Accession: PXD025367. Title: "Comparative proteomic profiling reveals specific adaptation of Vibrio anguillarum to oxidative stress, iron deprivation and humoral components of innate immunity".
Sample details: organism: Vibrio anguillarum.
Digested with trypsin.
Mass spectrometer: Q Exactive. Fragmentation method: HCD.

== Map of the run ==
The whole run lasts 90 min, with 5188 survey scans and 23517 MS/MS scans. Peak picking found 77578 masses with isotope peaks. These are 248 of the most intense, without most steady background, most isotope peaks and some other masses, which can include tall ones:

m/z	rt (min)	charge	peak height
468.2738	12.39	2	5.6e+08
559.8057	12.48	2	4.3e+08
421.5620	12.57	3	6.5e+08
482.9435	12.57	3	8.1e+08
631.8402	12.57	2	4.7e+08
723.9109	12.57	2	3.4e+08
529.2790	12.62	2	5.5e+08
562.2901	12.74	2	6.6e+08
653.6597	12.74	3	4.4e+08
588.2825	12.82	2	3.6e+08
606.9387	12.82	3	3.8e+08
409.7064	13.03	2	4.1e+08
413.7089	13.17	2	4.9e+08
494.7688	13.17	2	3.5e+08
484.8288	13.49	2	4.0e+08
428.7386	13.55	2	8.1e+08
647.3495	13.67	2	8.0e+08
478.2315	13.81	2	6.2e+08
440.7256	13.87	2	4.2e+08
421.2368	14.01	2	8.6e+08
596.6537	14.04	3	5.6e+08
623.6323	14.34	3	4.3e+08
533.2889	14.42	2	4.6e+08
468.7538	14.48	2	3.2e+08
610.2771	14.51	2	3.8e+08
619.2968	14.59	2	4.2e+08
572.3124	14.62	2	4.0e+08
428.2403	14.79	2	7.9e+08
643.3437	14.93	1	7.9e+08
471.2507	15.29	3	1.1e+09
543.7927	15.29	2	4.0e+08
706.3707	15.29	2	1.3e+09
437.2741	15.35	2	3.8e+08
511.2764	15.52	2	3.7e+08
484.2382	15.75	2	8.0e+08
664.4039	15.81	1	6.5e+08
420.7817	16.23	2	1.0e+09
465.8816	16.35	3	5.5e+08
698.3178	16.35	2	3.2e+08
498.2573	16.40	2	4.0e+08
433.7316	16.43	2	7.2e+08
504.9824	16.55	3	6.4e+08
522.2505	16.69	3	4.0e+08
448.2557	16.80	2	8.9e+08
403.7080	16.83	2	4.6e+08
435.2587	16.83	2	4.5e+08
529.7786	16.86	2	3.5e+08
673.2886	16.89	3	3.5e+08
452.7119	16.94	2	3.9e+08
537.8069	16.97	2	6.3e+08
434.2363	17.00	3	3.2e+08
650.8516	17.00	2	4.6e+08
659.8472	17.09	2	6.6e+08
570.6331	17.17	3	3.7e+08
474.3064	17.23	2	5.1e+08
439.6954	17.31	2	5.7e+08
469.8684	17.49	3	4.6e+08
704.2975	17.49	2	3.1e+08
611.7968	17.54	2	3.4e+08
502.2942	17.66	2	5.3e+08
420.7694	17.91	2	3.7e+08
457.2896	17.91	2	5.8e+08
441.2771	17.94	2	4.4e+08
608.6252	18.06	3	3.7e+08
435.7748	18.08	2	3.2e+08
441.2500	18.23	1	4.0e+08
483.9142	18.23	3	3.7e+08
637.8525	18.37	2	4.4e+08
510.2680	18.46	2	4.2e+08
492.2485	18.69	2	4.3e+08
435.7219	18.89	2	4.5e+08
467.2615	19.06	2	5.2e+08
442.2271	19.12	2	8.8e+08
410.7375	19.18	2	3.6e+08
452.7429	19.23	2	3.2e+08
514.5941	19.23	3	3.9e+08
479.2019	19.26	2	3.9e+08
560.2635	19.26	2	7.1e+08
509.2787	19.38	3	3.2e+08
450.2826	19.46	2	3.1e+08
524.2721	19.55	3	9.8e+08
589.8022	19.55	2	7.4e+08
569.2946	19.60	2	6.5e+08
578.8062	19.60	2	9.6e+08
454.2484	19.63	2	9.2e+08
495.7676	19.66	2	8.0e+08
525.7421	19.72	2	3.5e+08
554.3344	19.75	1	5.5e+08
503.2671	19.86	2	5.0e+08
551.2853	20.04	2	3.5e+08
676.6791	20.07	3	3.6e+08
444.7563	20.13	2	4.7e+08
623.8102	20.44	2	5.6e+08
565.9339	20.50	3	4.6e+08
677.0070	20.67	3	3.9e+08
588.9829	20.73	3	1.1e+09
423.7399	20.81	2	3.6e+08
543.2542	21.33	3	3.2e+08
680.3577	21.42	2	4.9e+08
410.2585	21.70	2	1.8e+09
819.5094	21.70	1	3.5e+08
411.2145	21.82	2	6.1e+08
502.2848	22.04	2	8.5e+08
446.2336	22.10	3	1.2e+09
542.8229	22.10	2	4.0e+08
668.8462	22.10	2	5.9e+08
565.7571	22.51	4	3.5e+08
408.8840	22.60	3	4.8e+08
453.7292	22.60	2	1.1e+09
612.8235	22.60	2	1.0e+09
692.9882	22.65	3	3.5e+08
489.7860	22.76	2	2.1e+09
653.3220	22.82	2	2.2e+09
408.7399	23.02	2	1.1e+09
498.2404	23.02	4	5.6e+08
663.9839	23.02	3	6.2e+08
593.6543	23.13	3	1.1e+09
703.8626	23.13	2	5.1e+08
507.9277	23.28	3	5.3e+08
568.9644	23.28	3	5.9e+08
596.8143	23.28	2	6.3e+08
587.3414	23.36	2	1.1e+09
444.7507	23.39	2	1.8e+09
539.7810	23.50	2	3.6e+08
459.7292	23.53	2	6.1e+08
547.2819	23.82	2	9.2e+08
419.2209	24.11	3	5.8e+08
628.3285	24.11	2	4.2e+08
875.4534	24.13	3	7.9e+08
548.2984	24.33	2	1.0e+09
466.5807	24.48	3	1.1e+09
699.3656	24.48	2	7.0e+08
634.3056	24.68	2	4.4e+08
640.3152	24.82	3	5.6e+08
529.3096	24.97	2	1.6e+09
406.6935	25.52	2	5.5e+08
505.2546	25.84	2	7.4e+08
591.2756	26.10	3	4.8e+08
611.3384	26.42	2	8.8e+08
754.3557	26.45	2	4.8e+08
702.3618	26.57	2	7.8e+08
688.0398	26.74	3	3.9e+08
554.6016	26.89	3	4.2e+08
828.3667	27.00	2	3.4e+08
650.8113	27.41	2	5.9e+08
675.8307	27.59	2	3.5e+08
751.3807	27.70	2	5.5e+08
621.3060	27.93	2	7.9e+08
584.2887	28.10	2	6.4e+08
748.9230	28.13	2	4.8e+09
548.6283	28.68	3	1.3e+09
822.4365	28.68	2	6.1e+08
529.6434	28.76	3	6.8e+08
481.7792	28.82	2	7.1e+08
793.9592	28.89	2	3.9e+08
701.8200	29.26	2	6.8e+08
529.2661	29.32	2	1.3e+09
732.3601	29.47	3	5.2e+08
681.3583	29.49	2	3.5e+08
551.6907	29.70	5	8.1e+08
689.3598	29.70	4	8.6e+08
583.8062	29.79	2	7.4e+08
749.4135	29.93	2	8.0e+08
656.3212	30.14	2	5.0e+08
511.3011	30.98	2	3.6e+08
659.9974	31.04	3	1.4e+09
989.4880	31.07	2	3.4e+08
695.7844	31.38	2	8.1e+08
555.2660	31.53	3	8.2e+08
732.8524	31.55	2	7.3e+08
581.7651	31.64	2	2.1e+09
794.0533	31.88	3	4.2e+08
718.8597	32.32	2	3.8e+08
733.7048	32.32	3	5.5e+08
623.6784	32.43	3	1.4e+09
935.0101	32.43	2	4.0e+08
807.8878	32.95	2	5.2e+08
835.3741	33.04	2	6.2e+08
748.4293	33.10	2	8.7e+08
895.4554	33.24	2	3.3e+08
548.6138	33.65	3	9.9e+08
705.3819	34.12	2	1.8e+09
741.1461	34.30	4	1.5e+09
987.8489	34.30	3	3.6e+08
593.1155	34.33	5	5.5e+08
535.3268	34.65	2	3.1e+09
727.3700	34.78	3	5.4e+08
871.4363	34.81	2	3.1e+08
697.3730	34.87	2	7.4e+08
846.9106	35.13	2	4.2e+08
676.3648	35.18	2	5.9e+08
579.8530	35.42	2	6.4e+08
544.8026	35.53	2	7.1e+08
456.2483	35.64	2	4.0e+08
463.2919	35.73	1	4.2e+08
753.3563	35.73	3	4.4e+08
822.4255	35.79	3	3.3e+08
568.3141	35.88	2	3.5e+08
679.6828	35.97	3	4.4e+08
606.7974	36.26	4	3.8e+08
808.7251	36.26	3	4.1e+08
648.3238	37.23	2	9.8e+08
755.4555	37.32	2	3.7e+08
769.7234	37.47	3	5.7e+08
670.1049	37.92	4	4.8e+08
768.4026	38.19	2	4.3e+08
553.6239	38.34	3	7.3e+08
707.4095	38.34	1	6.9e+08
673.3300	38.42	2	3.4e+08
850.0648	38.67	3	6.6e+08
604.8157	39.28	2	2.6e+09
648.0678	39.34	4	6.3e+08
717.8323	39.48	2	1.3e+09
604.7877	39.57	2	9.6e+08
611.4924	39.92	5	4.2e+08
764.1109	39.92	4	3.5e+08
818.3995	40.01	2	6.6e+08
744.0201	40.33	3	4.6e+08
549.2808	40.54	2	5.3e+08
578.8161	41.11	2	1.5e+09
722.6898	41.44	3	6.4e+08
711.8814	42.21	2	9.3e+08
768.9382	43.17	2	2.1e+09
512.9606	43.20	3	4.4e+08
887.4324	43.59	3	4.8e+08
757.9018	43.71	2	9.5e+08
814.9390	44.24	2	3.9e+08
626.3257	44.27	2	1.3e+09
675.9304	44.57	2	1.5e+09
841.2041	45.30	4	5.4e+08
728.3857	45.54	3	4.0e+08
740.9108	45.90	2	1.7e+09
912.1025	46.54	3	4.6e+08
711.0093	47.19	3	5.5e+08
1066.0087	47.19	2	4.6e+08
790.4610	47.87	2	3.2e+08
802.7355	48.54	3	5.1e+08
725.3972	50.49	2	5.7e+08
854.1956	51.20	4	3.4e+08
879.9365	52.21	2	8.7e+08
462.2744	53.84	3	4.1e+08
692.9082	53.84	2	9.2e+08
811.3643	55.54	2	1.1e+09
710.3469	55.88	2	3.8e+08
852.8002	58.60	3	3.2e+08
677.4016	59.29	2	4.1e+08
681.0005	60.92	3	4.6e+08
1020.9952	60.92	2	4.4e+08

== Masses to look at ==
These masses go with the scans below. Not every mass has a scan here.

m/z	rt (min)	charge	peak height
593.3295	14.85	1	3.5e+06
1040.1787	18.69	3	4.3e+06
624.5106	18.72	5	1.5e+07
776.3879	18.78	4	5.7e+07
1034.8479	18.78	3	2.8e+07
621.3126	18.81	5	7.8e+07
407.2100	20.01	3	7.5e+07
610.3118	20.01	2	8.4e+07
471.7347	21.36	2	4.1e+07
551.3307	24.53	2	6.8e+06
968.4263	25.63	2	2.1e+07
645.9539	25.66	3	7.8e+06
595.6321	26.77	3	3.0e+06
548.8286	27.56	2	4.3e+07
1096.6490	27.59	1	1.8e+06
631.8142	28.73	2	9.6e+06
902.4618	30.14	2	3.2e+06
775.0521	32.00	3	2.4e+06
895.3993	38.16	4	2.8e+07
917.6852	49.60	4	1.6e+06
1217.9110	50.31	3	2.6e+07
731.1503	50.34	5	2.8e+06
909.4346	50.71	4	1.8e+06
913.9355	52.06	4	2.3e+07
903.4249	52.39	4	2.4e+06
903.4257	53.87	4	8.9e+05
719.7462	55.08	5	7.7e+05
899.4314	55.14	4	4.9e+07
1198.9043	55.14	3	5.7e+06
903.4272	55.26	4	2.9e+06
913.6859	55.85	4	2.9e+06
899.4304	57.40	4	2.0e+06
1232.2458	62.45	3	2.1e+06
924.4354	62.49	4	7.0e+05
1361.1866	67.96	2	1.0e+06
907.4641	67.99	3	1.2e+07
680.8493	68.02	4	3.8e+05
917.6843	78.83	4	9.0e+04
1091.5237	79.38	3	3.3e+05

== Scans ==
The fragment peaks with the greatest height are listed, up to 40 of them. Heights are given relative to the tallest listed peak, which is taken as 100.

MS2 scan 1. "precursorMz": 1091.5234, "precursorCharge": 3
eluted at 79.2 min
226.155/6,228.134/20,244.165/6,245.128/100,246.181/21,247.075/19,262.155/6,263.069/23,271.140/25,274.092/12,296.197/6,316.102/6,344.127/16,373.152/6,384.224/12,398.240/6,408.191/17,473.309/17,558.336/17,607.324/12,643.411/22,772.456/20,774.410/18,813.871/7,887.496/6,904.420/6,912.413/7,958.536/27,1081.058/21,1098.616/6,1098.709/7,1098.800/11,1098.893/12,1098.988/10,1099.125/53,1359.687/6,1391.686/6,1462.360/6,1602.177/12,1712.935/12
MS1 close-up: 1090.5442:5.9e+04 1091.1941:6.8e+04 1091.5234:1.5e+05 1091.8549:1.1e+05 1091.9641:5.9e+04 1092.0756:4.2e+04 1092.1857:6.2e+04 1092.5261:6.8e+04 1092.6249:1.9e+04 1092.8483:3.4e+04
Interpreted peaks:
246.181 y2
473.309 y4
643.411 y6
772.456 y7
958.536 y8
1712.935 y16
247.075 b2
344.127 b3
228.134 internal GGL
296.197 internal PVV
373.152 internal WEG
398.240 internal GLNI
408.191 internal PFY
Possible identities: {"DMPFYGGLC[Carbamidomethyl]SFM[Oxidation]HSGPVVAMIWEGLNIVK selected as M+1": 0.60, "DMPFYGGLC[Carbamidomethyl]SFMHSGPVVAM[Oxidation]IWEGLNIVK selected as M+1": 0.15, "DM[Oxidation]PFYGGLC[Carbamidomethyl]SFMHSGPVVAMIWEGLNIVK selected as M+1": 0.15}
These differ only in where the modification sits.

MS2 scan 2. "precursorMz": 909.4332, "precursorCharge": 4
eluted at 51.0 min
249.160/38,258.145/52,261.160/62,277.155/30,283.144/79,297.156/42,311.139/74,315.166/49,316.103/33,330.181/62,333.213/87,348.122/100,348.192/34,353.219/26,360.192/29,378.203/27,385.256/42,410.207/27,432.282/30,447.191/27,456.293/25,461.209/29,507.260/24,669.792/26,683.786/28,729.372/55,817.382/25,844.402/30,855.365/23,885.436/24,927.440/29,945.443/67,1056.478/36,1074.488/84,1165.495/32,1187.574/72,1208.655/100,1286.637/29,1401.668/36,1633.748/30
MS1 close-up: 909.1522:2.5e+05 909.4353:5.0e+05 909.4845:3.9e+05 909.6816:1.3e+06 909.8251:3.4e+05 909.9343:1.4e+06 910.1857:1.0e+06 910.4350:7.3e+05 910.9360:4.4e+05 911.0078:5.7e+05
Interpreted peaks:
333.213 y3
432.282 y4
729.372 y6
844.402 y7
945.443 y8
1074.488 y9
1187.574 y10
1286.637 y11
1401.668 y12
1633.748 y14
817.382 y14++
315.166 b3
927.440 y8-H2O
1056.478 y9-H2O
297.156 b3-H2O
258.145 internal TGV
348.122 internal TMD
360.192 internal YLT-H2O
378.203 internal YLT
410.207 internal VFY
447.191 internal TMDV
461.209 internal LTMD
Possible identities: {"LSNVN[Ammonia-loss]QMEHGETGVVFYLTMDVLETDC[Carbamidomethyl]HVVSK": 0.20, "LSNVNQ[Ammonia-loss]MEHGETGVVFYLTMDVLETDC[Carbamidomethyl]HVVSK": 0.10}
These differ only in where the modification sits.

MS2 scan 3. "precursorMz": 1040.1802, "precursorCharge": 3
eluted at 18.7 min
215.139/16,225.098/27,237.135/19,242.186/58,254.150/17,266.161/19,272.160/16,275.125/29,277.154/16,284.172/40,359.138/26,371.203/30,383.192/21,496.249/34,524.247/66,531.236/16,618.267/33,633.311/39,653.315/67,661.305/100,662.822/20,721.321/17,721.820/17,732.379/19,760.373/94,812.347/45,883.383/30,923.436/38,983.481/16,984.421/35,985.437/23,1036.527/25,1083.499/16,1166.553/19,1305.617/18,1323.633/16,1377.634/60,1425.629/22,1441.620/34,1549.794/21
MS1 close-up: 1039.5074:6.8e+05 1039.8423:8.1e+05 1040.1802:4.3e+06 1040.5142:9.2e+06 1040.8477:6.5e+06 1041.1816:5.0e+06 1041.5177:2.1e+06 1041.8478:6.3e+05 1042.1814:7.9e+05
Interpreted peaks:
284.172 y2
371.203 y3
531.236 y4
618.267 y5
812.347 y7
883.383 y8
1083.499 y10
1441.620 y13
721.321 y13++
272.160 b3
524.247 b5
661.305 b6
760.373 b7
923.436 b8
1036.527 b9
1323.633 b12
1549.794 b14
266.161 y2-H2O
1377.634 y13-CH4SO
254.150 b3-H2O
1305.617 b12-H2O
653.315 b12-H2O++
496.249 a5
633.311 a6
732.379 a7
215.139 internal TL
225.098 internal HS
237.135 internal HV
242.186 internal LK
275.125 internal HH
277.154 internal YL
359.138 internal PNM[Oxidation]
721.820 y13++ isotope
Possible identities: {"ALSDHHVYLEGTLLKPNM[Oxidation]VTAGHSC[Carbamidomethyl]SHK": 0.99}

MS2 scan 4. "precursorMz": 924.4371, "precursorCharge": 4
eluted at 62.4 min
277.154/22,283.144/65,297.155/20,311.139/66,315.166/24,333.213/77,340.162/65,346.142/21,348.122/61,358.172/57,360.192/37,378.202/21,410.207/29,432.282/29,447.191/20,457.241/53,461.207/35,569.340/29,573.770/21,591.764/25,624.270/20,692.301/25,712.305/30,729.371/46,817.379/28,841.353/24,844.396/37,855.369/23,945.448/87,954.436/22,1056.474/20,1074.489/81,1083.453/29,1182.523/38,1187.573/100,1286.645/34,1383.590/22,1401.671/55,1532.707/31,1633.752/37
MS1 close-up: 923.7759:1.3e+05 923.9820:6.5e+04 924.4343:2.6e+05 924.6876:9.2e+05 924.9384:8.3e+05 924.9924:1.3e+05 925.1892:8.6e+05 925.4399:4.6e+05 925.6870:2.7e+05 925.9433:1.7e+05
Interpreted peaks:
333.213 y3
432.282 y4
569.340 y5
729.371 y6
844.396 y7
945.448 y8
1074.489 y9
1187.573 y10
1286.645 y11
1401.671 y12
1532.707 y13
1633.752 y14
817.379 y14++
358.172 b3
457.241 b4
1383.590 b12
692.301 b12++
1056.474 y9-H2O
340.162 b3-H2O
712.305 b13-NH3++
277.154 internal YL
283.144 internal FY-CO
311.139 internal FY
346.142 internal MDV
348.122 internal TMD
360.192 internal YLT-H2O
378.202 internal YLT
410.207 internal VFY
447.191 internal TMDV
461.207 internal LTMD
Possible identities: {"[Carbamyl]-LSNVNQMEHGETGVVFYLTMDVLETDC[Carbamidomethyl]HVVSK": 0.40}

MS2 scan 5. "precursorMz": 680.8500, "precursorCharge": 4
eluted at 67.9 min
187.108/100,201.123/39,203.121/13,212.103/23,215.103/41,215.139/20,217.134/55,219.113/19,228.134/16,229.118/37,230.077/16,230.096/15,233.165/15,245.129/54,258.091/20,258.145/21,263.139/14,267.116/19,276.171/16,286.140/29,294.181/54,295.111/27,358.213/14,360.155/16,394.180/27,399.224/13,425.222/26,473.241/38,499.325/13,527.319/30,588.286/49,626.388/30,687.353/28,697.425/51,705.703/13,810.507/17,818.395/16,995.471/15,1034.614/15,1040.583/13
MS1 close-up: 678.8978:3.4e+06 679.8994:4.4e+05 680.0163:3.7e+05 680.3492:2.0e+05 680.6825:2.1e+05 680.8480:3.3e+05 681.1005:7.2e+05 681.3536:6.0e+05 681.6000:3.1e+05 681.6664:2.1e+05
Interpreted peaks:
294.181 y2
425.222 y3
588.286 y4
687.353 y5
818.395 y6
527.319 b5
626.388 b6
697.425 b7
810.507 b8
276.171 y2-H2O
499.325 a5
286.140 internal GVE
358.213 internal PFI
360.155 internal DPF
394.180 internal YMV
399.224 internal GVEI
473.241 internal DPFI
Possible identities: {"KGVEIVAINDPFIDLDYMVYMFK": 0.90}

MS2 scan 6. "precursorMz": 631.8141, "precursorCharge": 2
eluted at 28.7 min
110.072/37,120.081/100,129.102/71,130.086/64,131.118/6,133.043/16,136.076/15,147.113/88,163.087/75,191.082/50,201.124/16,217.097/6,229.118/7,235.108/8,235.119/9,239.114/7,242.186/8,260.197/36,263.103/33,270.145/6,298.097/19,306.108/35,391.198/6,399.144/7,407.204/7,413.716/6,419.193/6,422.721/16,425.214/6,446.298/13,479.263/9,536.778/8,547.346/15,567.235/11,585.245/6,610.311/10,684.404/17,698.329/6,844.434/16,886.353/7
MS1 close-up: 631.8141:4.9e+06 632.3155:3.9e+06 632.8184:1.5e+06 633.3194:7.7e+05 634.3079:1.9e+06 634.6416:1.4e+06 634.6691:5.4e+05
Interpreted peaks:
147.113 y1
260.197 y2
446.298 y4
547.346 y5
684.404 y6
844.434 y7
422.721 y7++
479.263 y8++
536.778 y9++
191.082 b1
306.108 b2
419.193 b3
129.102 y1-H2O
130.086 y1-NH3
242.186 y2-H2O
413.716 y7-H2O++
886.353 b7-H2O
163.087 a1
391.198 a3
201.124 internal DI-CO
229.118 internal DI
239.114 internal HT
298.097 internal C[Carbamidomethyl]H
399.144 internal C[Carbamidomethyl]HT
425.214 internal HTSV
110.072 H immonium
120.081 F immonium
133.043 C(cam) immonium
Possible identities: {"[Carbamyl]-FDIC[Carbamidomethyl]HTSVLK": 0.90}

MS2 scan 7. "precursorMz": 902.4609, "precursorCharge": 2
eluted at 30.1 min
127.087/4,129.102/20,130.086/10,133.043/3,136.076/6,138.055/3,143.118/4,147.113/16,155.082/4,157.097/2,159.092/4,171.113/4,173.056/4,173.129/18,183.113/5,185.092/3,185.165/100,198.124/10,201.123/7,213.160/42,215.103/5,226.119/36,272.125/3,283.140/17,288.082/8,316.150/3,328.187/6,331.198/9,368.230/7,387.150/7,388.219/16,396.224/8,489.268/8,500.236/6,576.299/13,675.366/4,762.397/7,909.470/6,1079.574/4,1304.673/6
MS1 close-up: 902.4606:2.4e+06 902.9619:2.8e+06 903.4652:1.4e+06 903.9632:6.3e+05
Interpreted peaks:
147.113 y1
331.198 y3
388.219 y4
489.268 y5
576.299 y6
675.366 y7
762.397 y8
909.470 y9
1079.574 y11
1304.673 y13
213.160 b2
328.187 b3
500.236 b5
129.102 y1-H2O
130.086 y1-NH3
185.165 a2
127.087 internal GP-CO
143.118 internal GL-CO
155.082 internal GP
157.097 internal PS-CO
171.113 internal GL
173.056 internal DG
185.092 internal PS
198.124 internal PQ-CO
215.103 internal VD
226.119 internal PQ
272.125 internal VDG
283.140 internal PQG
288.082 internal DGD
387.150 internal VDGD
396.224 internal PQGL
Possible identities: {"IVDGDPQGLFSVSTGPSK": 0.99}

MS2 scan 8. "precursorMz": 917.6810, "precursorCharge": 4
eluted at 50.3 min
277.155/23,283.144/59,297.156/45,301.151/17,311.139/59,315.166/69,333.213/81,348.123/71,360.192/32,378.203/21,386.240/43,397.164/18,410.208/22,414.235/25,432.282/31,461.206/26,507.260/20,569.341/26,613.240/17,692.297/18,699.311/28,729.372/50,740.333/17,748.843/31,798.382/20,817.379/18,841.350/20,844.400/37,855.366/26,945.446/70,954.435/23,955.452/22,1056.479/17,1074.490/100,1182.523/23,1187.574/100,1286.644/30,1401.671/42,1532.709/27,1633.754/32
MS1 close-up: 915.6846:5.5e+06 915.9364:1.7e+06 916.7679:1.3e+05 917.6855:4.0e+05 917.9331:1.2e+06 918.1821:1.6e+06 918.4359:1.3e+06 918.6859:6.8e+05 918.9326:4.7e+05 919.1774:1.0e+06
Interpreted peaks:
333.213 y3
432.282 y4
569.341 y5
729.372 y6
844.400 y7
945.446 y8
1074.490 y9
1187.574 y10
1286.644 y11
1401.671 y12
1532.709 y13
1633.754 y14
817.379 y14++
955.452 y16++
315.166 b3
414.235 b4
1056.479 y9-H2O
297.156 b3-H2O
386.240 a4
277.155 internal YL
283.144 internal FY-CO
301.151 internal SNV
311.139 internal FY
348.123 internal TMD
360.192 internal YLT-H2O
378.203 internal YLT
397.164 internal C[Carbamidomethyl]HV
410.208 internal VFY
461.206 internal LTMD
Possible identities: {"LSNVNQM[Oxidation]EHGETGVVFYLTMDVLETDC[Carbamidomethyl]HVVSK": 0.85}

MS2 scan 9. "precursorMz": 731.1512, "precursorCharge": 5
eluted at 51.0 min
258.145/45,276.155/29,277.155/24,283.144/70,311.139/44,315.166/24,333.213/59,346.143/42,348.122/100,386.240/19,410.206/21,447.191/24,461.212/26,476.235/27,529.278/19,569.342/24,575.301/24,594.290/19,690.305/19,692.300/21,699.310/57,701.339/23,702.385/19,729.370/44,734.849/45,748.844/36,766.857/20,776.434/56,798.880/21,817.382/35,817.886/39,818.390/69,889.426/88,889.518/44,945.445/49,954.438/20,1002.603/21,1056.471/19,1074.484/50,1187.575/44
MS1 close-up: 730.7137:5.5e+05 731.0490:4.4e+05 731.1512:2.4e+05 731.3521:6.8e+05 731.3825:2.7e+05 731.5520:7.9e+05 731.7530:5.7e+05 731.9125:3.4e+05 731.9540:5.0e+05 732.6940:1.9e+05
Against scan 8, this peptide measures about 15.98 Da lighter. The peaks in common include that scan's b3, y3, y5, y6, y8, y9, y10 and y14++.
Interpreted peaks:
333.213 y3
569.342 y5
729.370 y6
945.445 y8
1074.484 y9
1187.575 y10
594.290 y10++
701.339 y12++
766.857 y13++
817.382 y14++
315.166 b3
699.310 b13++
748.844 b14++
1056.471 y9-H2O
690.305 b13-H2O++
258.145 internal TGV
346.143 internal MDV
348.122 internal TMD
410.206 internal VFY
447.191 internal TMDV
817.886 y14++ isotope
818.390 y14++ 2nd isotope
Possible identities: {"LSNVNQMEHGETGVVFYLTMDVLETDC[Carbamidomethyl]HVVSK": 0.90}

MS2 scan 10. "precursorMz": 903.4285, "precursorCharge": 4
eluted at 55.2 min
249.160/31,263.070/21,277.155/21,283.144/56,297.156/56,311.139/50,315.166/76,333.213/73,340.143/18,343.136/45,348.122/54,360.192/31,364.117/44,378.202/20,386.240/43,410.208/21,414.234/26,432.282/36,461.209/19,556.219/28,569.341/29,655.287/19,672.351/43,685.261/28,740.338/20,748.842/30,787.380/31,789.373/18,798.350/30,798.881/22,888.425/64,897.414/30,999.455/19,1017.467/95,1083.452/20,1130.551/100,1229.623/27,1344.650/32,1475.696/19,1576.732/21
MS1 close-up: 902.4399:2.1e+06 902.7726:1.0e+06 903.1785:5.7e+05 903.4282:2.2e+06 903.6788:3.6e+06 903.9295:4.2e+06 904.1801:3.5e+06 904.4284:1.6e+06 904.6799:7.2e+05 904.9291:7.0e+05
Relative to scan 8, this peptide measures about 57.01 Da lighter. Shared peaks include that scan's b3, b4, y3, y4 and y5. Shifted by that mass: scan 8's y6 to 672.351, y7 to 787.380, y8 to 888.425, y9 to 1017.467, y10 to 1130.551.
Interpreted peaks:
333.213 y3
432.282 y4
569.341 y5
672.351 y6
787.380 y7
888.425 y8
1017.467 y9
1130.551 y10
1229.623 y11
1344.650 y12
1475.696 y13
1576.732 y14
315.166 b3
414.234 b4
999.455 y9-H2O
297.156 b3-H2O
386.240 a4
249.160 internal YL-CO
277.155 internal YL
283.144 internal FY-CO
311.139 internal FY
340.143 internal CHV
348.122 internal TMD
360.192 internal YLT-H2O
378.202 internal YLT
410.208 internal VFY
461.209 internal LTMD
Possible identities: {"LSNVNQM[Oxidation]EHGETGVVFYLTMDVLETDCHVVSK": 0.80, "LSNVNQMEHGETGVVFYLTM[Oxidation]DVLETDCHVVSK": 0.05}
These differ only in where the modification sits.

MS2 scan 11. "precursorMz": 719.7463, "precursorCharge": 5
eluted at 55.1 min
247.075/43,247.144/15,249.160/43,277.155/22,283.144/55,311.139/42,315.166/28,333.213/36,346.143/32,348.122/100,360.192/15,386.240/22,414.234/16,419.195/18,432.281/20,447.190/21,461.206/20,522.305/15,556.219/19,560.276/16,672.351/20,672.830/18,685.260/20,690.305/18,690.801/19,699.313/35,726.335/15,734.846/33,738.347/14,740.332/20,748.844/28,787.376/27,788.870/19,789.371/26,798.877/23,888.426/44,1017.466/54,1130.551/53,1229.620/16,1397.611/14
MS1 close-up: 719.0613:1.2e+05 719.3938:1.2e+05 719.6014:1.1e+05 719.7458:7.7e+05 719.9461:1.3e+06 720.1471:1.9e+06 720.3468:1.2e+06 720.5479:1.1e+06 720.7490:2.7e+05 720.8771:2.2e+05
Against scan 9, the neutral mass is about 57.02 Da lighter. The peaks in common include that scan's b3, b13++, b14++ and y3. Shifted by that mass, divided by the ion's charge: scan 9's y6 to 672.351, y8 to 888.426, y9 to 1017.466, y10 to 1130.551, y12++ to 672.830.
Interpreted peaks:
333.213 y3
432.281 y4
672.351 y6
888.426 y8
1017.466 y9
1130.551 y10
1229.620 y11
672.830 y12++
738.347 y13++
788.870 y14++
315.166 b3
414.234 b4
787.376 b7
1397.611 b13
699.313 b13++
748.844 b14++
690.305 b13-H2O++
690.801 b13-NH3++
740.332 b14-NH3++
789.371 b15-H2O++
386.240 a4
247.075 internal MD
247.144 internal VF
249.160 internal YL-CO
277.155 internal YL
283.144 internal FY-CO
311.139 internal FY
346.143 internal MDV
348.122 internal TMD
447.190 internal TMDV
461.206 internal LTMD
Possible identities: {"LSNVNQMEHGETGVVFYLTMDVLETDCHVVSK": 0.90}

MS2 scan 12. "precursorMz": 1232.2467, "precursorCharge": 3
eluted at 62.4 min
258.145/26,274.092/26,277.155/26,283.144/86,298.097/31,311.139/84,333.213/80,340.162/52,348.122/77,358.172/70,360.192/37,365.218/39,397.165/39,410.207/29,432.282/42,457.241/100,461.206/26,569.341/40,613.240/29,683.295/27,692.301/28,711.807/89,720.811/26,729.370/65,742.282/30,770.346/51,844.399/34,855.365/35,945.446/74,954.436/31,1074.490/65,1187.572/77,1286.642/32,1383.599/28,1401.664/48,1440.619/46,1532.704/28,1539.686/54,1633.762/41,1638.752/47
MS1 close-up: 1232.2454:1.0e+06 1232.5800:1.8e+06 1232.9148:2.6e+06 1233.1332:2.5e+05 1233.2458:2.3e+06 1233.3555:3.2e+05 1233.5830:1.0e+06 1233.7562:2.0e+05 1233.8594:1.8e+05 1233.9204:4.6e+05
Relative to scan 9, the neutral mass is about 43.00 Da heavier. The peaks in common include that scan's y3, y5, y6, y8, y9 and y10. Shifted by that mass, divided by the ion's charge: scan 9's b3 to 358.172, b13++ to 720.811, b14++ to 770.346.
Interpreted peaks:
333.213 y3
432.282 y4
569.341 y5
729.370 y6
844.399 y7
945.446 y8
1074.490 y9
1187.572 y10
1286.642 y11
1401.664 y12
1532.704 y13
1633.762 y14
358.172 b3
457.241 b4
1383.599 b12
692.301 b12++
1440.619 b13
720.811 b13++
1539.686 b14
770.346 b14++
1638.752 b15
340.162 b3-H2O
683.295 b12-H2O++
711.807 b13-H2O++
258.145 internal TGV
277.155 internal YL
283.144 internal FY-CO
298.097 internal C[Carbamidomethyl]H
311.139 internal FY
348.122 internal TMD
397.165 internal C[Carbamidomethyl]HV
410.207 internal VFY
461.206 internal LTMD
Possible identities: {"[Carbamyl]-LSNVNQMEHGETGVVFYLTMDVLETDC[Carbamidomethyl]HVVSK": 0.70}

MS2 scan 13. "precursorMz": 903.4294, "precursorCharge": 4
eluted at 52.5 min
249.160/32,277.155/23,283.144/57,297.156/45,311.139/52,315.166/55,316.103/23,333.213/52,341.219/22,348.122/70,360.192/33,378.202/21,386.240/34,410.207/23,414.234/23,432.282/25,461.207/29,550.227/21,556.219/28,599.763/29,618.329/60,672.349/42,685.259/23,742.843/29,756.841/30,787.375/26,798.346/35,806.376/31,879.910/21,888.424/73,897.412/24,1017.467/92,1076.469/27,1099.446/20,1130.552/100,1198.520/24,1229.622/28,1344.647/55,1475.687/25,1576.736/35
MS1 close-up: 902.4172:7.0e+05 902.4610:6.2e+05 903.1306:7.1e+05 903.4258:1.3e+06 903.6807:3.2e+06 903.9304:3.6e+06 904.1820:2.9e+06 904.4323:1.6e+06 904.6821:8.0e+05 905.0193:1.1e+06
Against scan 8, the neutral mass is about 57.01 Da lighter. Recurring here: scan 8's b3, b4, y3 and y4. Moved by the same mass: that scan's y6 to 672.349, y8 to 888.424, y9 to 1017.467, y10 to 1130.552, y11 to 1229.622.
Interpreted peaks:
333.213 y3
432.282 y4
672.349 y6
787.375 y7
888.424 y8
1017.467 y9
1130.552 y10
1229.622 y11
1344.647 y12
1475.687 y13
1576.736 y14
315.166 b3
414.234 b4
756.841 b14++
806.376 b15++
879.910 b16++
297.156 b3-H2O
386.240 a4
249.160 internal YL-CO
277.155 internal YL
283.144 internal FY-CO
311.139 internal FY
348.122 internal TMD
360.192 internal YLT-H2O
378.202 internal YLT
410.207 internal VFY
461.207 internal LTMD
Possible identities: {"LSNVNQM[Oxidation]EHGETGVVFYLTMDVLETDCHVVSK": 0.98}

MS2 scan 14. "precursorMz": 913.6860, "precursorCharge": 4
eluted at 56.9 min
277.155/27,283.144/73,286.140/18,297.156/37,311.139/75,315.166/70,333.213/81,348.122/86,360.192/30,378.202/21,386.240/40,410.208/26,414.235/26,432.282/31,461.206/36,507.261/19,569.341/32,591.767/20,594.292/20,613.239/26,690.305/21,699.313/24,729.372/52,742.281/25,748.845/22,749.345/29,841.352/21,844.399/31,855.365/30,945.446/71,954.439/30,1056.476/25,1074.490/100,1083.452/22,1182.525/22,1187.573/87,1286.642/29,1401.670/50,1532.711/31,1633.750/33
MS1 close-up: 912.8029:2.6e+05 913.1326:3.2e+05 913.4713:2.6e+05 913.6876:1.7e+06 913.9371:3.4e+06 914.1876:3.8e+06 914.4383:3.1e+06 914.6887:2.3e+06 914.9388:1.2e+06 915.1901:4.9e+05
Same neutral mass as scan 9, at another charge, but 6 min later. Shared peaks include that scan's b14++, y3, y5, y6, y8, y9, y10 and y10++.
Interpreted peaks:
333.213 y3
432.282 y4
569.341 y5
729.372 y6
844.399 y7
945.446 y8
1074.490 y9
1187.573 y10
594.292 y10++
1286.642 y11
1401.670 y12
1532.711 y13
1633.750 y14
315.166 b3
414.235 b4
699.313 b13++
748.845 b14++
1056.476 y9-H2O
297.156 b3-H2O
690.305 b13-H2O++
386.240 a4
277.155 internal YL
283.144 internal FY-CO
311.139 internal FY
348.122 internal TMD
360.192 internal YLT-H2O
378.202 internal YLT
410.208 internal VFY
461.206 internal LTMD
749.345 b14++ isotope
Possible identities: {"LSNVNQMEHGETGVVFYLTMDVLETDC[Carbamidomethyl]HVVSK": 0.98}

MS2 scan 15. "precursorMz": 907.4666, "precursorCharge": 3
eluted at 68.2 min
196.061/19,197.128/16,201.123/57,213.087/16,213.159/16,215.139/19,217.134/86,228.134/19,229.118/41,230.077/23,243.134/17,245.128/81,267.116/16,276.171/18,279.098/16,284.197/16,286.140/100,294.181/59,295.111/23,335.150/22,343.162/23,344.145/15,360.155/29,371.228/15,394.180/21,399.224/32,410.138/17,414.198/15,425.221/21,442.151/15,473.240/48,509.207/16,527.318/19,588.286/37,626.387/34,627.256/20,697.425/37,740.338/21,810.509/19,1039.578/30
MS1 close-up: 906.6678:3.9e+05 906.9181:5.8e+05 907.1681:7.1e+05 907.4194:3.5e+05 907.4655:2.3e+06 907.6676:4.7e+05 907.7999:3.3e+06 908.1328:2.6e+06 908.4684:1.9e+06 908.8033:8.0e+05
Same neutral mass as scan 5, at another charge and at about the same time. Recurring here: scan 5's b5, b6, b7, b8, y2, y3 and y4.
Interpreted peaks:
294.181 y2
425.221 y3
588.286 y4
527.318 b5
626.387 b6
697.425 b7
810.509 b8
1039.578 b10
276.171 y2-H2O
284.197 internal IVA
286.140 internal GVE
343.162 internal IND
344.145 internal DLD
360.155 internal DPF
394.180 internal YMV
399.224 internal GVEI
410.138 internal DYM
414.198 internal AIND
473.240 internal DPFI
509.207 internal DYMV
Possible identities: {"KGVEIVAINDPFIDLDYMVYMFK": 0.90}

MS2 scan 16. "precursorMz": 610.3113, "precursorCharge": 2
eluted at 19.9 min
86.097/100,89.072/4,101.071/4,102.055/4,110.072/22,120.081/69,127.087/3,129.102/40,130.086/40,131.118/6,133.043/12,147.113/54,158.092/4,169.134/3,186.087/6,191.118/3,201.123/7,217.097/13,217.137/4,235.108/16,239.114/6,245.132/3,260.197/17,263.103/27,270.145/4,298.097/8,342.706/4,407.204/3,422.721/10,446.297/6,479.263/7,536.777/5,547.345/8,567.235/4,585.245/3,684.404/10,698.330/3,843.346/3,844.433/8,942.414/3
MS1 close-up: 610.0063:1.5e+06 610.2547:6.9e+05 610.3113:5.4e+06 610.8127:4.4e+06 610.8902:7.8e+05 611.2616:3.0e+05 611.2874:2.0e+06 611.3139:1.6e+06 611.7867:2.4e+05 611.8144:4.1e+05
Against scan 6, the neutral mass is about 43.01 Da lighter. The peaks in common include scan 6's y2, y4, y5, y6, y7, y7++, y8++ and y9++. Shifted by that mass: that scan's b2 to 263.103.
Interpreted peaks:
147.113 y1
260.197 y2
446.297 y4
547.345 y5
684.404 y6
342.706 y6++
844.433 y7
422.721 y7++
479.263 y8++
536.777 y9++
263.103 b2
129.102 y1-H2O
130.086 y1-NH3
843.346 b7-H2O
942.414 b8-H2O
235.108 a2
239.114 internal HT
298.097 internal C[Carbamidomethyl]H
86.097 L/I immonium
110.072 H immonium
120.081 F immonium
133.043 C(cam) immonium
Possible identities: {"FDIC[Carbamidomethyl]HTSVLK": 0.99}

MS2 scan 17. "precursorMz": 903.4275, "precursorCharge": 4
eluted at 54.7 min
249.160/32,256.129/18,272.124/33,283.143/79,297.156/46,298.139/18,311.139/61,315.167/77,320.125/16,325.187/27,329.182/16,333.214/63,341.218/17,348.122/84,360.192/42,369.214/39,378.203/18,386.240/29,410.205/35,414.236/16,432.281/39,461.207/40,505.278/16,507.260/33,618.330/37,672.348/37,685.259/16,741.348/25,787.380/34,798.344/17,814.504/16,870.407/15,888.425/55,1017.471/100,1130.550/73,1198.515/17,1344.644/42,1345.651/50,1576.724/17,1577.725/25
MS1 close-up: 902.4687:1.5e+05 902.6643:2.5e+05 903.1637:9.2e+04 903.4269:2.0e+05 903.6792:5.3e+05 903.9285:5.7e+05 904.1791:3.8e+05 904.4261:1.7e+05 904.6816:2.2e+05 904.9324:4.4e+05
The same precursor as scan 13, but 2 min later. Shared peaks include that scan's y4, y6, y7, y8, y9, y10, y12 and y14.
Interpreted peaks:
333.214 y3
432.281 y4
672.348 y6
787.380 y7
888.425 y8
1017.471 y9
1130.550 y10
1344.644 y12
1576.724 y14
315.167 b3
414.236 b4
870.407 y8-H2O
297.156 b3-H2O
298.139 b3-NH3
386.240 a4
283.143 internal FY-CO
311.139 internal FY
348.122 internal TMD
360.192 internal YLT-H2O
378.203 internal YLT
410.205 internal VFY
461.207 internal LTMD
1345.651 y12 isotope
1577.725 y14 isotope
Possible identities: {"LSNVNQM[Oxidation]EHGETGVVFYLTMDVLETDCHVVSK": 0.80, "LSNVNQMEHGETGVVFYLTM[Oxidation]DVLETDCHVVSK": 0.10}
These differ only in where the modification sits.

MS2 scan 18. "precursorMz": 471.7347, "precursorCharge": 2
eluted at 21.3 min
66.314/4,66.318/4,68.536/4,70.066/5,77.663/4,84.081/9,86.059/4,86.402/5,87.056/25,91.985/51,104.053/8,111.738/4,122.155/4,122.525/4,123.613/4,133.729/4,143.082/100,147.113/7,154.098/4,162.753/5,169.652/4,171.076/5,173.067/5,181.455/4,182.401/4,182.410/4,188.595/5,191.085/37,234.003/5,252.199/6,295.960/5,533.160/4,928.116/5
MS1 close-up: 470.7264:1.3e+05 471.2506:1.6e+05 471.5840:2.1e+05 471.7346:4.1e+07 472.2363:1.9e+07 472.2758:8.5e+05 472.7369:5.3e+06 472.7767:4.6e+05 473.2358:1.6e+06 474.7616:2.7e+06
Interpreted peaks: no assignments
Possible identities: unidentified

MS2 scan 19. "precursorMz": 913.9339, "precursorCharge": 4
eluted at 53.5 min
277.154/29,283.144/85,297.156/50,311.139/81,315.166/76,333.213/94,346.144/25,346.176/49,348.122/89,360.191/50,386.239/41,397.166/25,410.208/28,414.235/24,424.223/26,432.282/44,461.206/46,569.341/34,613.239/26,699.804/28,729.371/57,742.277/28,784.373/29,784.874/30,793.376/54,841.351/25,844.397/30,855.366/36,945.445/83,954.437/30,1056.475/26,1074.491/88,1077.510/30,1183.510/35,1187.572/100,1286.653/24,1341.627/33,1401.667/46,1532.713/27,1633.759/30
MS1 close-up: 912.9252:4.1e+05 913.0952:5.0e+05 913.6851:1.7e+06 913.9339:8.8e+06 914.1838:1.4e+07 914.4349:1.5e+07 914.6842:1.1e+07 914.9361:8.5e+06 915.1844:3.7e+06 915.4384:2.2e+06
Interpreted peaks:
333.213 y3
432.282 y4
569.341 y5
729.371 y6
844.397 y7
945.445 y8
1074.491 y9
1187.572 y10
1401.667 y12
1532.713 y13
1633.759 y14
315.166 b3
414.235 b4
699.804 b13++
1056.475 y9-H2O
297.156 b3-H2O
386.239 a4
277.154 internal YL
283.144 internal FY-CO
311.139 internal FY
346.144 internal MDV
348.122 internal TMD
397.166 internal C[Carbamidomethyl]HV
410.208 internal VFY
424.223 internal FYL
461.206 internal LTMD
Possible identities: {"LSNVN[Deamidated]QMEHGETGVVFYLTMDVLETDC[Carbamidomethyl]HVVSK": 0.45, "LSNVNQ[Deamidated]MEHGETGVVFYLTMDVLETDC[Carbamidomethyl]HVVSK": 0.35, "LSNVNQMEHGETGVVFYLTMDVLETDC[Carbamidomethyl]HVVSK selected as M+1": 0.05}

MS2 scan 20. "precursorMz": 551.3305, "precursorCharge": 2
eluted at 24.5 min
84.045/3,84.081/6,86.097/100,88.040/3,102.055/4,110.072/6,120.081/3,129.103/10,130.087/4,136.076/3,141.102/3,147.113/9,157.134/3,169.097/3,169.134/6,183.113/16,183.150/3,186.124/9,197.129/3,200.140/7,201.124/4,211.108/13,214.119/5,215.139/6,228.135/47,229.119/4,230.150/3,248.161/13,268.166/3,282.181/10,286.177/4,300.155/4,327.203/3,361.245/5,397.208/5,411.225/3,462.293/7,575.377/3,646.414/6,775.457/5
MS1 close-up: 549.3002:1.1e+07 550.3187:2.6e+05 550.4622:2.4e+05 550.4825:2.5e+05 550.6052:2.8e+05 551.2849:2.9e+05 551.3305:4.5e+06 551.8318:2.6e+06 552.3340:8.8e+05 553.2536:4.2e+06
Interpreted peaks:
147.113 y1
248.161 y2
361.245 y3
462.293 y4
575.377 y5
646.414 y6
775.457 y7
228.135 b2
327.203 b3
129.103 y1-H2O
130.087 y1-NH3
230.150 y2-H2O
211.108 b2-NH3
200.140 a2
186.124 internal NV-CO
197.129 internal IT-H2O
201.124 internal VE-CO
214.119 internal NV
215.139 internal IT
229.119 internal VE
268.166 internal AIT-H2O
286.177 internal AIT
300.155 internal VEA
84.045 E-H2O immonium
84.081 K-NH3 immonium
86.097 L/I immonium
102.055 E immonium
Possible identities: {"LNVEAITITK": 0.99}

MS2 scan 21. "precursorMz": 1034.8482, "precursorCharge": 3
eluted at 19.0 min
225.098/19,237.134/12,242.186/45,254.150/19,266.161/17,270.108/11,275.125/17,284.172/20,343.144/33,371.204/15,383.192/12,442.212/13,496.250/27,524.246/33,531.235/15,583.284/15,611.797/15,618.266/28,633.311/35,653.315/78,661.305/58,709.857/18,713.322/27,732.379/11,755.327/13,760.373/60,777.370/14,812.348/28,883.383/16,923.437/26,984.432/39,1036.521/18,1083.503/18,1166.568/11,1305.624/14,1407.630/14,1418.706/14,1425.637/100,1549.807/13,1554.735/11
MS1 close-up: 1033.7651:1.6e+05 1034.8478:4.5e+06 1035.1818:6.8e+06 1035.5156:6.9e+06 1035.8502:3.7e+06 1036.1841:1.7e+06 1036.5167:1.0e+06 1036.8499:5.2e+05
Against scan 3, the neutral mass is about 16.00 Da lighter. The peaks in common include that scan's b14, y2, y3, y4, y5, y7, y8 and y10. Shifted by that mass, divided by the ion's charge: that scan's y13 to 1425.637, y13++ to 713.322.
Interpreted peaks:
284.172 y2
371.204 y3
531.235 y4
618.266 y5
755.327 y6
812.348 y7
883.383 y8
984.432 y9
1083.503 y10
1425.637 y13
713.322 y13++
777.370 y14++
524.246 b5
661.305 b6
760.373 b7
923.437 b8
1036.521 b9
583.284 b10++
611.797 b11++
1549.807 b14
266.161 y2-H2O
1407.630 y13-H2O
254.150 b3-H2O
1305.624 b12-H2O
653.315 b12-H2O++
1418.706 b13-H2O
709.857 b13-H2O++
496.250 a5
633.311 a6
732.379 a7
225.098 internal HS
237.134 internal HV
242.186 internal LK
275.125 internal HH
343.144 internal PNM
442.212 internal PNMV
Possible identities: {"ALSDHHVYLEGTLLKPNMVTAGHSC[Carbamidomethyl]SHK": 0.99}

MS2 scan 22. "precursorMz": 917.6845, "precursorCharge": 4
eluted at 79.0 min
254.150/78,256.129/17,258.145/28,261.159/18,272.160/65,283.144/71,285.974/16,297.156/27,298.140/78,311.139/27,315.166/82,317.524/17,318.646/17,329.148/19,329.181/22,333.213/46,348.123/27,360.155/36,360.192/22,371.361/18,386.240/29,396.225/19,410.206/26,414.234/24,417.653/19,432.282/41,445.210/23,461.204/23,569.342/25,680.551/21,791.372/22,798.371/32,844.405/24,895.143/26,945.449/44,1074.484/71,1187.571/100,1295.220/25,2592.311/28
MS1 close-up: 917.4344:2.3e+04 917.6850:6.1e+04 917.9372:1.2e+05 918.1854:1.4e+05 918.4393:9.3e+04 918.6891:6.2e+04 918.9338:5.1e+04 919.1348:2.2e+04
The same precursor as scan 8, but 29 min later. A modification may sit on another residue here, which would move the fragments between the two sites. The peaks in common include scan 8's b4, y3, y4, y5, y7, y8, y9 and y10.
Interpreted peaks:
333.213 y3
432.282 y4
569.342 y5
844.405 y7
945.449 y8
1074.484 y9
1187.571 y10
315.166 b3
414.234 b4
798.371 b15++
297.156 b3-H2O
298.140 b3-NH3
396.225 b4-H2O
386.240 a4
258.145 internal TGV
283.144 internal FY-CO
311.139 internal FY
410.206 internal VFY
Possible identities: {"LSNVNQMEHGETGVVFYLTM[Oxidation]DVLETDC[Carbamidomethyl]HVVSK": 0.75, "LSNVNQM[Oxidation]EHGETGVVFYLTMDVLETDC[Carbamidomethyl]HVVSK": 0.15}
These differ only in where the modification sits.

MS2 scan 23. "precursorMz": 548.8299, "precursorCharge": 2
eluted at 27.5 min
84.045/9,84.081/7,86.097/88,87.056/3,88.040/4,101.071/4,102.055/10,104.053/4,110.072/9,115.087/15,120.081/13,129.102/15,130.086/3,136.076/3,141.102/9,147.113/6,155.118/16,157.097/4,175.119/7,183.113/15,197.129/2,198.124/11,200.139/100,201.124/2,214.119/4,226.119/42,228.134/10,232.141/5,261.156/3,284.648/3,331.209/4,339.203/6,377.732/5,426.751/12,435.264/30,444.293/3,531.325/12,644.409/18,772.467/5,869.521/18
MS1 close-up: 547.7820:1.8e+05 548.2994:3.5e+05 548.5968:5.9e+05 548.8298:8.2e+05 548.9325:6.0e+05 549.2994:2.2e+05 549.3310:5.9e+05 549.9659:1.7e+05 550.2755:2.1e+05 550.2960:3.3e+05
Interpreted peaks:
175.119 y1
232.141 y2
331.209 y3
444.293 y4
531.325 y5
644.409 y6
772.467 y7
869.521 y8
435.264 y8++
228.134 b2
377.732 y7-H2O++
426.751 y8-NH3++
87.056 a1
200.139 a2
129.102 internal VG-CO
157.097 internal VG
183.113 internal LS-H2O
198.124 internal PQ-CO
201.124 internal LS
226.119 internal PQ
339.203 internal IPQ
84.045 Q-NH3 immonium
86.097 L/I immonium
101.071 Q immonium
Possible identities: {"NIPQLSLVGR": 0.99}

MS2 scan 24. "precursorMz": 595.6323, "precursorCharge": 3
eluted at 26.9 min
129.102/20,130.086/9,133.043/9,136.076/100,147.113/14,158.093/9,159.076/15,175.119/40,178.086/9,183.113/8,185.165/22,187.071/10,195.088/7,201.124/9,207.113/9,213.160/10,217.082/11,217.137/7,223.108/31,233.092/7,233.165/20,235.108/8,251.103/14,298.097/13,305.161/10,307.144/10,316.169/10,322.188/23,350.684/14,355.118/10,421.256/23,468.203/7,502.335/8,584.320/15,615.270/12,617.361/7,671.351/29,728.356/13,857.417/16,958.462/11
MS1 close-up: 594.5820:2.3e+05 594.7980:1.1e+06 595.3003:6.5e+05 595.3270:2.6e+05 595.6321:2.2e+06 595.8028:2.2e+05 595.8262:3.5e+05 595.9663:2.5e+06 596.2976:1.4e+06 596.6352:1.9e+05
Interpreted peaks:
175.119 y1
322.188 y2
421.256 y3
584.320 y4
671.351 y5
857.417 y7
958.462 y8
615.270 b5
728.356 b6
158.093 y1-NH3
305.161 y2-NH3
233.165 a2
159.076 internal TG
183.113 internal VT-H2O
185.165 internal LV-CO
187.071 internal GE
195.088 internal HG
201.124 internal VT
213.160 internal LV
217.082 internal ES
223.108 internal SY-CO
233.092 internal SY-H2O
251.103 internal SY
298.097 internal C[Carbamidomethyl]H
355.118 internal C[Carbamidomethyl]HG
468.203 internal IC[Carbamidomethyl]HG
133.043 C(cam) immonium
136.076 Y immonium
Possible identities: {"FIC[Carbamidomethyl]HGLVTGESYVFR": 0.99}

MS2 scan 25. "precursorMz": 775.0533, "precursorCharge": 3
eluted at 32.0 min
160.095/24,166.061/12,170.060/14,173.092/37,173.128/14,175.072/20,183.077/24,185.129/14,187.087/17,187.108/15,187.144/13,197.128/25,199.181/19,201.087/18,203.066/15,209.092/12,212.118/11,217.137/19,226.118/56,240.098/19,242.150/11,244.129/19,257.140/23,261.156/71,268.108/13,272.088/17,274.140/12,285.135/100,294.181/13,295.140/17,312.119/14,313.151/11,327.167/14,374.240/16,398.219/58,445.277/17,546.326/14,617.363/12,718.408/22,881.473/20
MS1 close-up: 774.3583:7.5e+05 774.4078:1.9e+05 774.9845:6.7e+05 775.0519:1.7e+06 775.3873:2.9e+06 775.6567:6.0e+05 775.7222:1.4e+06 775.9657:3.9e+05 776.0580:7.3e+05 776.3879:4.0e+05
Interpreted peaks:
261.156 y2
374.240 y3
445.277 y4
546.326 y5
617.363 y6
718.408 y7
881.473 y8
285.135 b2
398.219 b3
244.129 y2-NH3
257.140 a2
173.092 internal TA
175.072 internal SS
185.129 internal AI
187.108 internal SV
203.066 internal SD
226.118 internal PQ
274.140 internal SVS
295.140 internal PQS-H2O
313.151 internal PQS
Possible identities: {"FHIPQSVSSDSAWYTATAINK": 0.90}

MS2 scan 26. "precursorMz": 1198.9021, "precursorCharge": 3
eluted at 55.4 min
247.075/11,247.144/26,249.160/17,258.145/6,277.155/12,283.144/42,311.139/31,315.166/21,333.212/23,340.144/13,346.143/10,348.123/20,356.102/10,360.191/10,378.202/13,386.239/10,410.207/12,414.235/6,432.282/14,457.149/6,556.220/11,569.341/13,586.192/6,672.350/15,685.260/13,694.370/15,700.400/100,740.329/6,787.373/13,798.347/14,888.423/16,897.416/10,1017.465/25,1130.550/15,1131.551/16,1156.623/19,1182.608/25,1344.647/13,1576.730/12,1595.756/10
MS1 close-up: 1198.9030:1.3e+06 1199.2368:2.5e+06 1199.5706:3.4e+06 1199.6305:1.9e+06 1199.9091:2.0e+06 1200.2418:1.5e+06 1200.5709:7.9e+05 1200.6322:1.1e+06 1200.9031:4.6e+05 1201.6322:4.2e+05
Same neutral mass as scan 11, at another charge and at about the same time. Shared peaks include that scan's b4, b7, y3, y4, y6, y8, y9 and y10.
Interpreted peaks:
333.212 y3
432.282 y4
569.341 y5
672.350 y6
888.423 y8
1017.465 y9
1130.550 y10
1344.647 y12
1576.730 y14
315.166 b3
414.235 b4
787.373 b7
1595.756 b15
740.329 b14-NH3++
386.239 a4
258.145 internal TGV
340.144 internal CHV
346.143 internal MDV
348.123 internal TMD
356.102 internal DCH
360.191 internal YLT-H2O
378.202 internal YLT
410.207 internal VFY
457.149 internal TDCH
1131.551 y10 isotope
Possible identities: {"LSNVNQMEHGETGVVFYLTMDVLETDCHVVSK": 0.90}

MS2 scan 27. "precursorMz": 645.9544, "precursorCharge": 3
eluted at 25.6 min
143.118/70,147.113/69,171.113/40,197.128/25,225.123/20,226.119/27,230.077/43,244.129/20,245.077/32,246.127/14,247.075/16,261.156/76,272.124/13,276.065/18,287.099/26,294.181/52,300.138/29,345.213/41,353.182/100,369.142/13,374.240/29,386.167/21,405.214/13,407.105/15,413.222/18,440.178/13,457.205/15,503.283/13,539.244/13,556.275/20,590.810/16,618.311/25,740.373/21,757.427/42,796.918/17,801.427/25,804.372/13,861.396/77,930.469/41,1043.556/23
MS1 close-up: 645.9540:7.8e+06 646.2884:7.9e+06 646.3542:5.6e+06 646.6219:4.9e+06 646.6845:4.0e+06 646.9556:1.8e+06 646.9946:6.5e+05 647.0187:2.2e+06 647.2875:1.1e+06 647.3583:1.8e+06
Interpreted peaks:
147.113 y1
261.156 y2
374.240 y3
503.283 y4
618.311 y5
804.372 y7
861.396 y8
171.113 b2
457.205 b5
556.275 b6
244.129 y2-NH3
440.178 b5-NH3
539.244 b6-NH3
143.118 a2
230.077 internal ND
245.077 internal ED
247.075 internal MD
272.124 internal DGV
276.065 internal DC[Carbamidomethyl]
287.099 internal NDG
386.167 internal VNDG
407.105 internal MDC[Carbamidomethyl]
Possible identities: {"AVNDGVMDC[Carbamidomethyl]LGGEDEINK": 0.99}

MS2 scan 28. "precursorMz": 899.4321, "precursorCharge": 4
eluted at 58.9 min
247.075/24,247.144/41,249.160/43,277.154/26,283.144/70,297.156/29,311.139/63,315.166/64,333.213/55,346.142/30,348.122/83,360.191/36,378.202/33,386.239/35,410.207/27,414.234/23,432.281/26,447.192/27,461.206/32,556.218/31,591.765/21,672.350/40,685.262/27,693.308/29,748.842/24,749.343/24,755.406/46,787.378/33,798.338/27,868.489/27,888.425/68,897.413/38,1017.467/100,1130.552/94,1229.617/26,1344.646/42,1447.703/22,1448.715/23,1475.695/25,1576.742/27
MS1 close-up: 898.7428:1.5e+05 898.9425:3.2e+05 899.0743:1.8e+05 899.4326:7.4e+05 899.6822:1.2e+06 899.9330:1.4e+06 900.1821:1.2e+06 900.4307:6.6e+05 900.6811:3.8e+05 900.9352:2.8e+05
Same neutral mass as scan 11, at another charge, but 4 min later. Recurring here: scan 11's b14++, y3, y4, y6, y8, y9, y10 and y11.
Interpreted peaks:
333.213 y3
432.281 y4
672.350 y6
888.425 y8
1017.467 y9
1130.552 y10
1229.617 y11
1344.646 y12
1475.695 y13
1576.742 y14
315.166 b3
414.234 b4
787.378 b7
748.842 b14++
297.156 b3-H2O
386.239 a4
247.075 internal MD
247.144 internal VF
249.160 internal YL-CO
277.154 internal YL
283.144 internal FY-CO
311.139 internal FY
346.142 internal MDV
348.122 internal TMD
360.191 internal YLT-H2O
378.202 internal YLT
410.207 internal VFY
447.192 internal TMDV
461.206 internal LTMD
749.343 b14++ isotope
Possible identities: {"LSNVNQMEHGETGVVFYLTMDVLETDCHVVSK": 0.90}

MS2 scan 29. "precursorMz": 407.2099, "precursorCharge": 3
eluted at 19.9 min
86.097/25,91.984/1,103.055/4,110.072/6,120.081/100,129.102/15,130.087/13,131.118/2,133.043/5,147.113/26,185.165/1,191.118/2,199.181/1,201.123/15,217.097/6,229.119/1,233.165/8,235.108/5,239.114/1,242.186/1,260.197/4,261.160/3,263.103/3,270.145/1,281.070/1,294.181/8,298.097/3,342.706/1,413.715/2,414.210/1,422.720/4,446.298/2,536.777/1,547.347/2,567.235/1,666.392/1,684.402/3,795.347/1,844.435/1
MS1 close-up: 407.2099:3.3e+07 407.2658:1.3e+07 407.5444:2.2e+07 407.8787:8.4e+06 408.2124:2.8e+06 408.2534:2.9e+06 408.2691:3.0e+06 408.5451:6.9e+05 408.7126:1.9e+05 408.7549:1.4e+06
The same neutral mass as scan 16, at another charge and at about the same time. The peaks in common include that scan's y2, y4, y5, y6, y6++, y7, y7++ and y9++.
Interpreted peaks:
147.113 y1
260.197 y2
446.298 y4
547.347 y5
684.402 y6
342.706 y6++
844.435 y7
422.720 y7++
536.777 y9++
263.103 b2
129.102 y1-H2O
130.087 y1-NH3
242.186 y2-H2O
666.392 y6-H2O
413.715 y7-H2O++
414.210 y7-NH3++
235.108 a2
201.123 internal DI-CO
229.119 internal DI
239.114 internal HT
298.097 internal C[Carbamidomethyl]H
86.097 L/I immonium
110.072 H immonium
120.081 F immonium
133.043 C(cam) immonium
Possible identities: {"FDIC[Carbamidomethyl]HTSVLK": 0.99}

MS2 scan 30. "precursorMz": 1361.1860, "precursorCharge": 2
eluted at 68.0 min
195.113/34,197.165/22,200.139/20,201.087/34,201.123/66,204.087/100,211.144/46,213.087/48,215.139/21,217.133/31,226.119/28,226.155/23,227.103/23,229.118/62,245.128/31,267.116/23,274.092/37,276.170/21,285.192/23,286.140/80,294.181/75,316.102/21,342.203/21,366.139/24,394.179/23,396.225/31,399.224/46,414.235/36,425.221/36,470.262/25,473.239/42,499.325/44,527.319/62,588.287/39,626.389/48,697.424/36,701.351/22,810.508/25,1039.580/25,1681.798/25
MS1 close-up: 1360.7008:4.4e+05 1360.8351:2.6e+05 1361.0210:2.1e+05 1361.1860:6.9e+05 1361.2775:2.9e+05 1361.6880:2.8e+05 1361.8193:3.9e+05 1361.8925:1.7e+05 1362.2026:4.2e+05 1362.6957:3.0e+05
Interpreted peaks:
294.181 y2
425.221 y3
588.287 y4
1681.798 y13
285.192 b3
414.235 b4
527.319 b5
626.389 b6
697.424 b7
810.508 b8
1039.580 b10
276.170 y2-H2O
396.225 b4-H2O
499.325 a5
286.140 internal GVE
342.203 internal VEI
394.179 internal YMV
399.224 internal GVEI
473.239 internal DPFI
701.351 internal PFIDLD
Possible identities: {"KGVEIVAINDPFIDLDYMVYMFK selected as M+1": 0.85}

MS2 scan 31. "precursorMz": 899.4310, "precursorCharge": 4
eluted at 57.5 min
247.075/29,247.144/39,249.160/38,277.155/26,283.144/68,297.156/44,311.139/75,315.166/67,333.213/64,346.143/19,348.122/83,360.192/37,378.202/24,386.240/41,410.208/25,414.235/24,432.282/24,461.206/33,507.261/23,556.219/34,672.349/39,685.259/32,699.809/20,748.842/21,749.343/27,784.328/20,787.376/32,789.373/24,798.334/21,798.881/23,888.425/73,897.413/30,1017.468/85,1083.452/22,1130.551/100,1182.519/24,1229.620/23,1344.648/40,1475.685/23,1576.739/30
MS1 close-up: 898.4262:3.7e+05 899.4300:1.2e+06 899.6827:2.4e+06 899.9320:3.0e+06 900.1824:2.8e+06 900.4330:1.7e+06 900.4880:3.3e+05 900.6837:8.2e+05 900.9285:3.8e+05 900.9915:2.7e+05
Same neutral mass as scan 11, at another charge, but 2 min later. Shared peaks include scan 11's b14++, y3, y4, y6, y8, y9, y10 and y11.
Interpreted peaks:
333.213 y3
432.282 y4
672.349 y6
888.425 y8
1017.468 y9
1130.551 y10
1229.620 y11
1344.648 y12
1475.685 y13
1576.739 y14
315.166 b3
414.235 b4
787.376 b7
748.842 b14++
297.156 b3-H2O
789.373 b15-H2O++
386.240 a4
247.075 internal MD
247.144 internal VF
249.160 internal YL-CO
277.155 internal YL
283.144 internal FY-CO
311.139 internal FY
346.143 internal MDV
348.122 internal TMD
360.192 internal YLT-H2O
378.202 internal YLT
410.208 internal VFY
461.206 internal LTMD
749.343 b14++ isotope
Possible identities: {"LSNVNQMEHGETGVVFYLTMDVLETDCHVVSK": 0.90}

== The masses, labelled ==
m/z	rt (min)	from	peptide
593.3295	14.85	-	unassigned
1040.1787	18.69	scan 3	ALSDHHVYLEGTLLKPNM[Oxidation]VTAGHSC[Carbamidomethyl]SHK
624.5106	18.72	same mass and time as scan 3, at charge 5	ALSDHHVYLEGTLLKPNM[Oxidation]VTAGHSC[Carbamidomethyl]SHK
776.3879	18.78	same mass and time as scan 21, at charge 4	ALSDHHVYLEGTLLKPNMVTAGHSC[Carbamidomethyl]SHK
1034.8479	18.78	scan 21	ALSDHHVYLEGTLLKPNMVTAGHSC[Carbamidomethyl]SHK
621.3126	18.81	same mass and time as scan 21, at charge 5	ALSDHHVYLEGTLLKPNMVTAGHSC[Carbamidomethyl]SHK
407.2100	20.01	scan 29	FDIC[Carbamidomethyl]HTSVLK
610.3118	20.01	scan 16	FDIC[Carbamidomethyl]HTSVLK
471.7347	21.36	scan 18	unassigned
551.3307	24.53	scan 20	LNVEAITITK
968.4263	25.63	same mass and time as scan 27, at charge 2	AVNDGVMDC[Carbamidomethyl]LGGEDEINK
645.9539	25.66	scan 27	AVNDGVMDC[Carbamidomethyl]LGGEDEINK
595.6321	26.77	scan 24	FIC[Carbamidomethyl]HGLVTGESYVFR
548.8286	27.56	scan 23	NIPQLSLVGR
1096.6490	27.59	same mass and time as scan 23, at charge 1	NIPQLSLVGR
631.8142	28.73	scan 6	[Carbamyl]-FDIC[Carbamidomethyl]HTSVLK
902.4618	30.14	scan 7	IVDGDPQGLFSVSTGPSK
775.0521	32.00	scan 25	FHIPQSVSSDSAWYTATAINK
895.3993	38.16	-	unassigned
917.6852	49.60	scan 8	LSNVNQM[Oxidation]EHGETGVVFYLTMDVLETDC[Carbamidomethyl]HVVSK
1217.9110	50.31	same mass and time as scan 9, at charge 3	LSNVNQMEHGETGVVFYLTMDVLETDC[Carbamidomethyl]HVVSK
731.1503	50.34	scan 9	LSNVNQMEHGETGVVFYLTMDVLETDC[Carbamidomethyl]HVVSK
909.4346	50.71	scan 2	LSNVN[Ammonia-loss]QMEHGETGVVFYLTMDVLETDC[Carbamidomethyl]HVVSK (only a guess)
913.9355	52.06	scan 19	LSNVN[Deamidated]QMEHGETGVVFYLTMDVLETDC[Carbamidomethyl]HVVSK (modification uncertain)
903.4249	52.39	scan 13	LSNVNQM[Oxidation]EHGETGVVFYLTMDVLETDCHVVSK
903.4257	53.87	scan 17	LSNVNQM[Oxidation]EHGETGVVFYLTMDVLETDCHVVSK (site uncertain)
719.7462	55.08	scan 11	LSNVNQMEHGETGVVFYLTMDVLETDCHVVSK
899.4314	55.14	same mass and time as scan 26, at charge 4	LSNVNQMEHGETGVVFYLTMDVLETDCHVVSK
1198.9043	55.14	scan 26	LSNVNQMEHGETGVVFYLTMDVLETDCHVVSK
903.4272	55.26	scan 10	LSNVNQM[Oxidation]EHGETGVVFYLTMDVLETDCHVVSK (site uncertain)
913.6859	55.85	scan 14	LSNVNQMEHGETGVVFYLTMDVLETDC[Carbamidomethyl]HVVSK
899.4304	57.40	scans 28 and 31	LSNVNQMEHGETGVVFYLTMDVLETDCHVVSK
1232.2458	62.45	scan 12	[Carbamyl]-LSNVNQMEHGETGVVFYLTMDVLETDC[Carbamidomethyl]HVVSK (uncertain)
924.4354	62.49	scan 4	[Carbamyl]-LSNVNQMEHGETGVVFYLTMDVLETDC[Carbamidomethyl]HVVSK (only a guess)
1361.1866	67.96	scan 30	KGVEIVAINDPFIDLDYMVYMFK selected as M+1
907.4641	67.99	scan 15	KGVEIVAINDPFIDLDYMVYMFK
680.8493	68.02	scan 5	KGVEIVAINDPFIDLDYMVYMFK
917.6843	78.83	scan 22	LSNVNQMEHGETGVVFYLTM[Oxidation]DVLETDC[Carbamidomethyl]HVVSK (site uncertain)
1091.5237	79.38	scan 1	DMPFYGGLC[Carbamidomethyl]SFM[Oxidation]HSGPVVAMIWEGLNIVK selected as M+1 (site uncertain)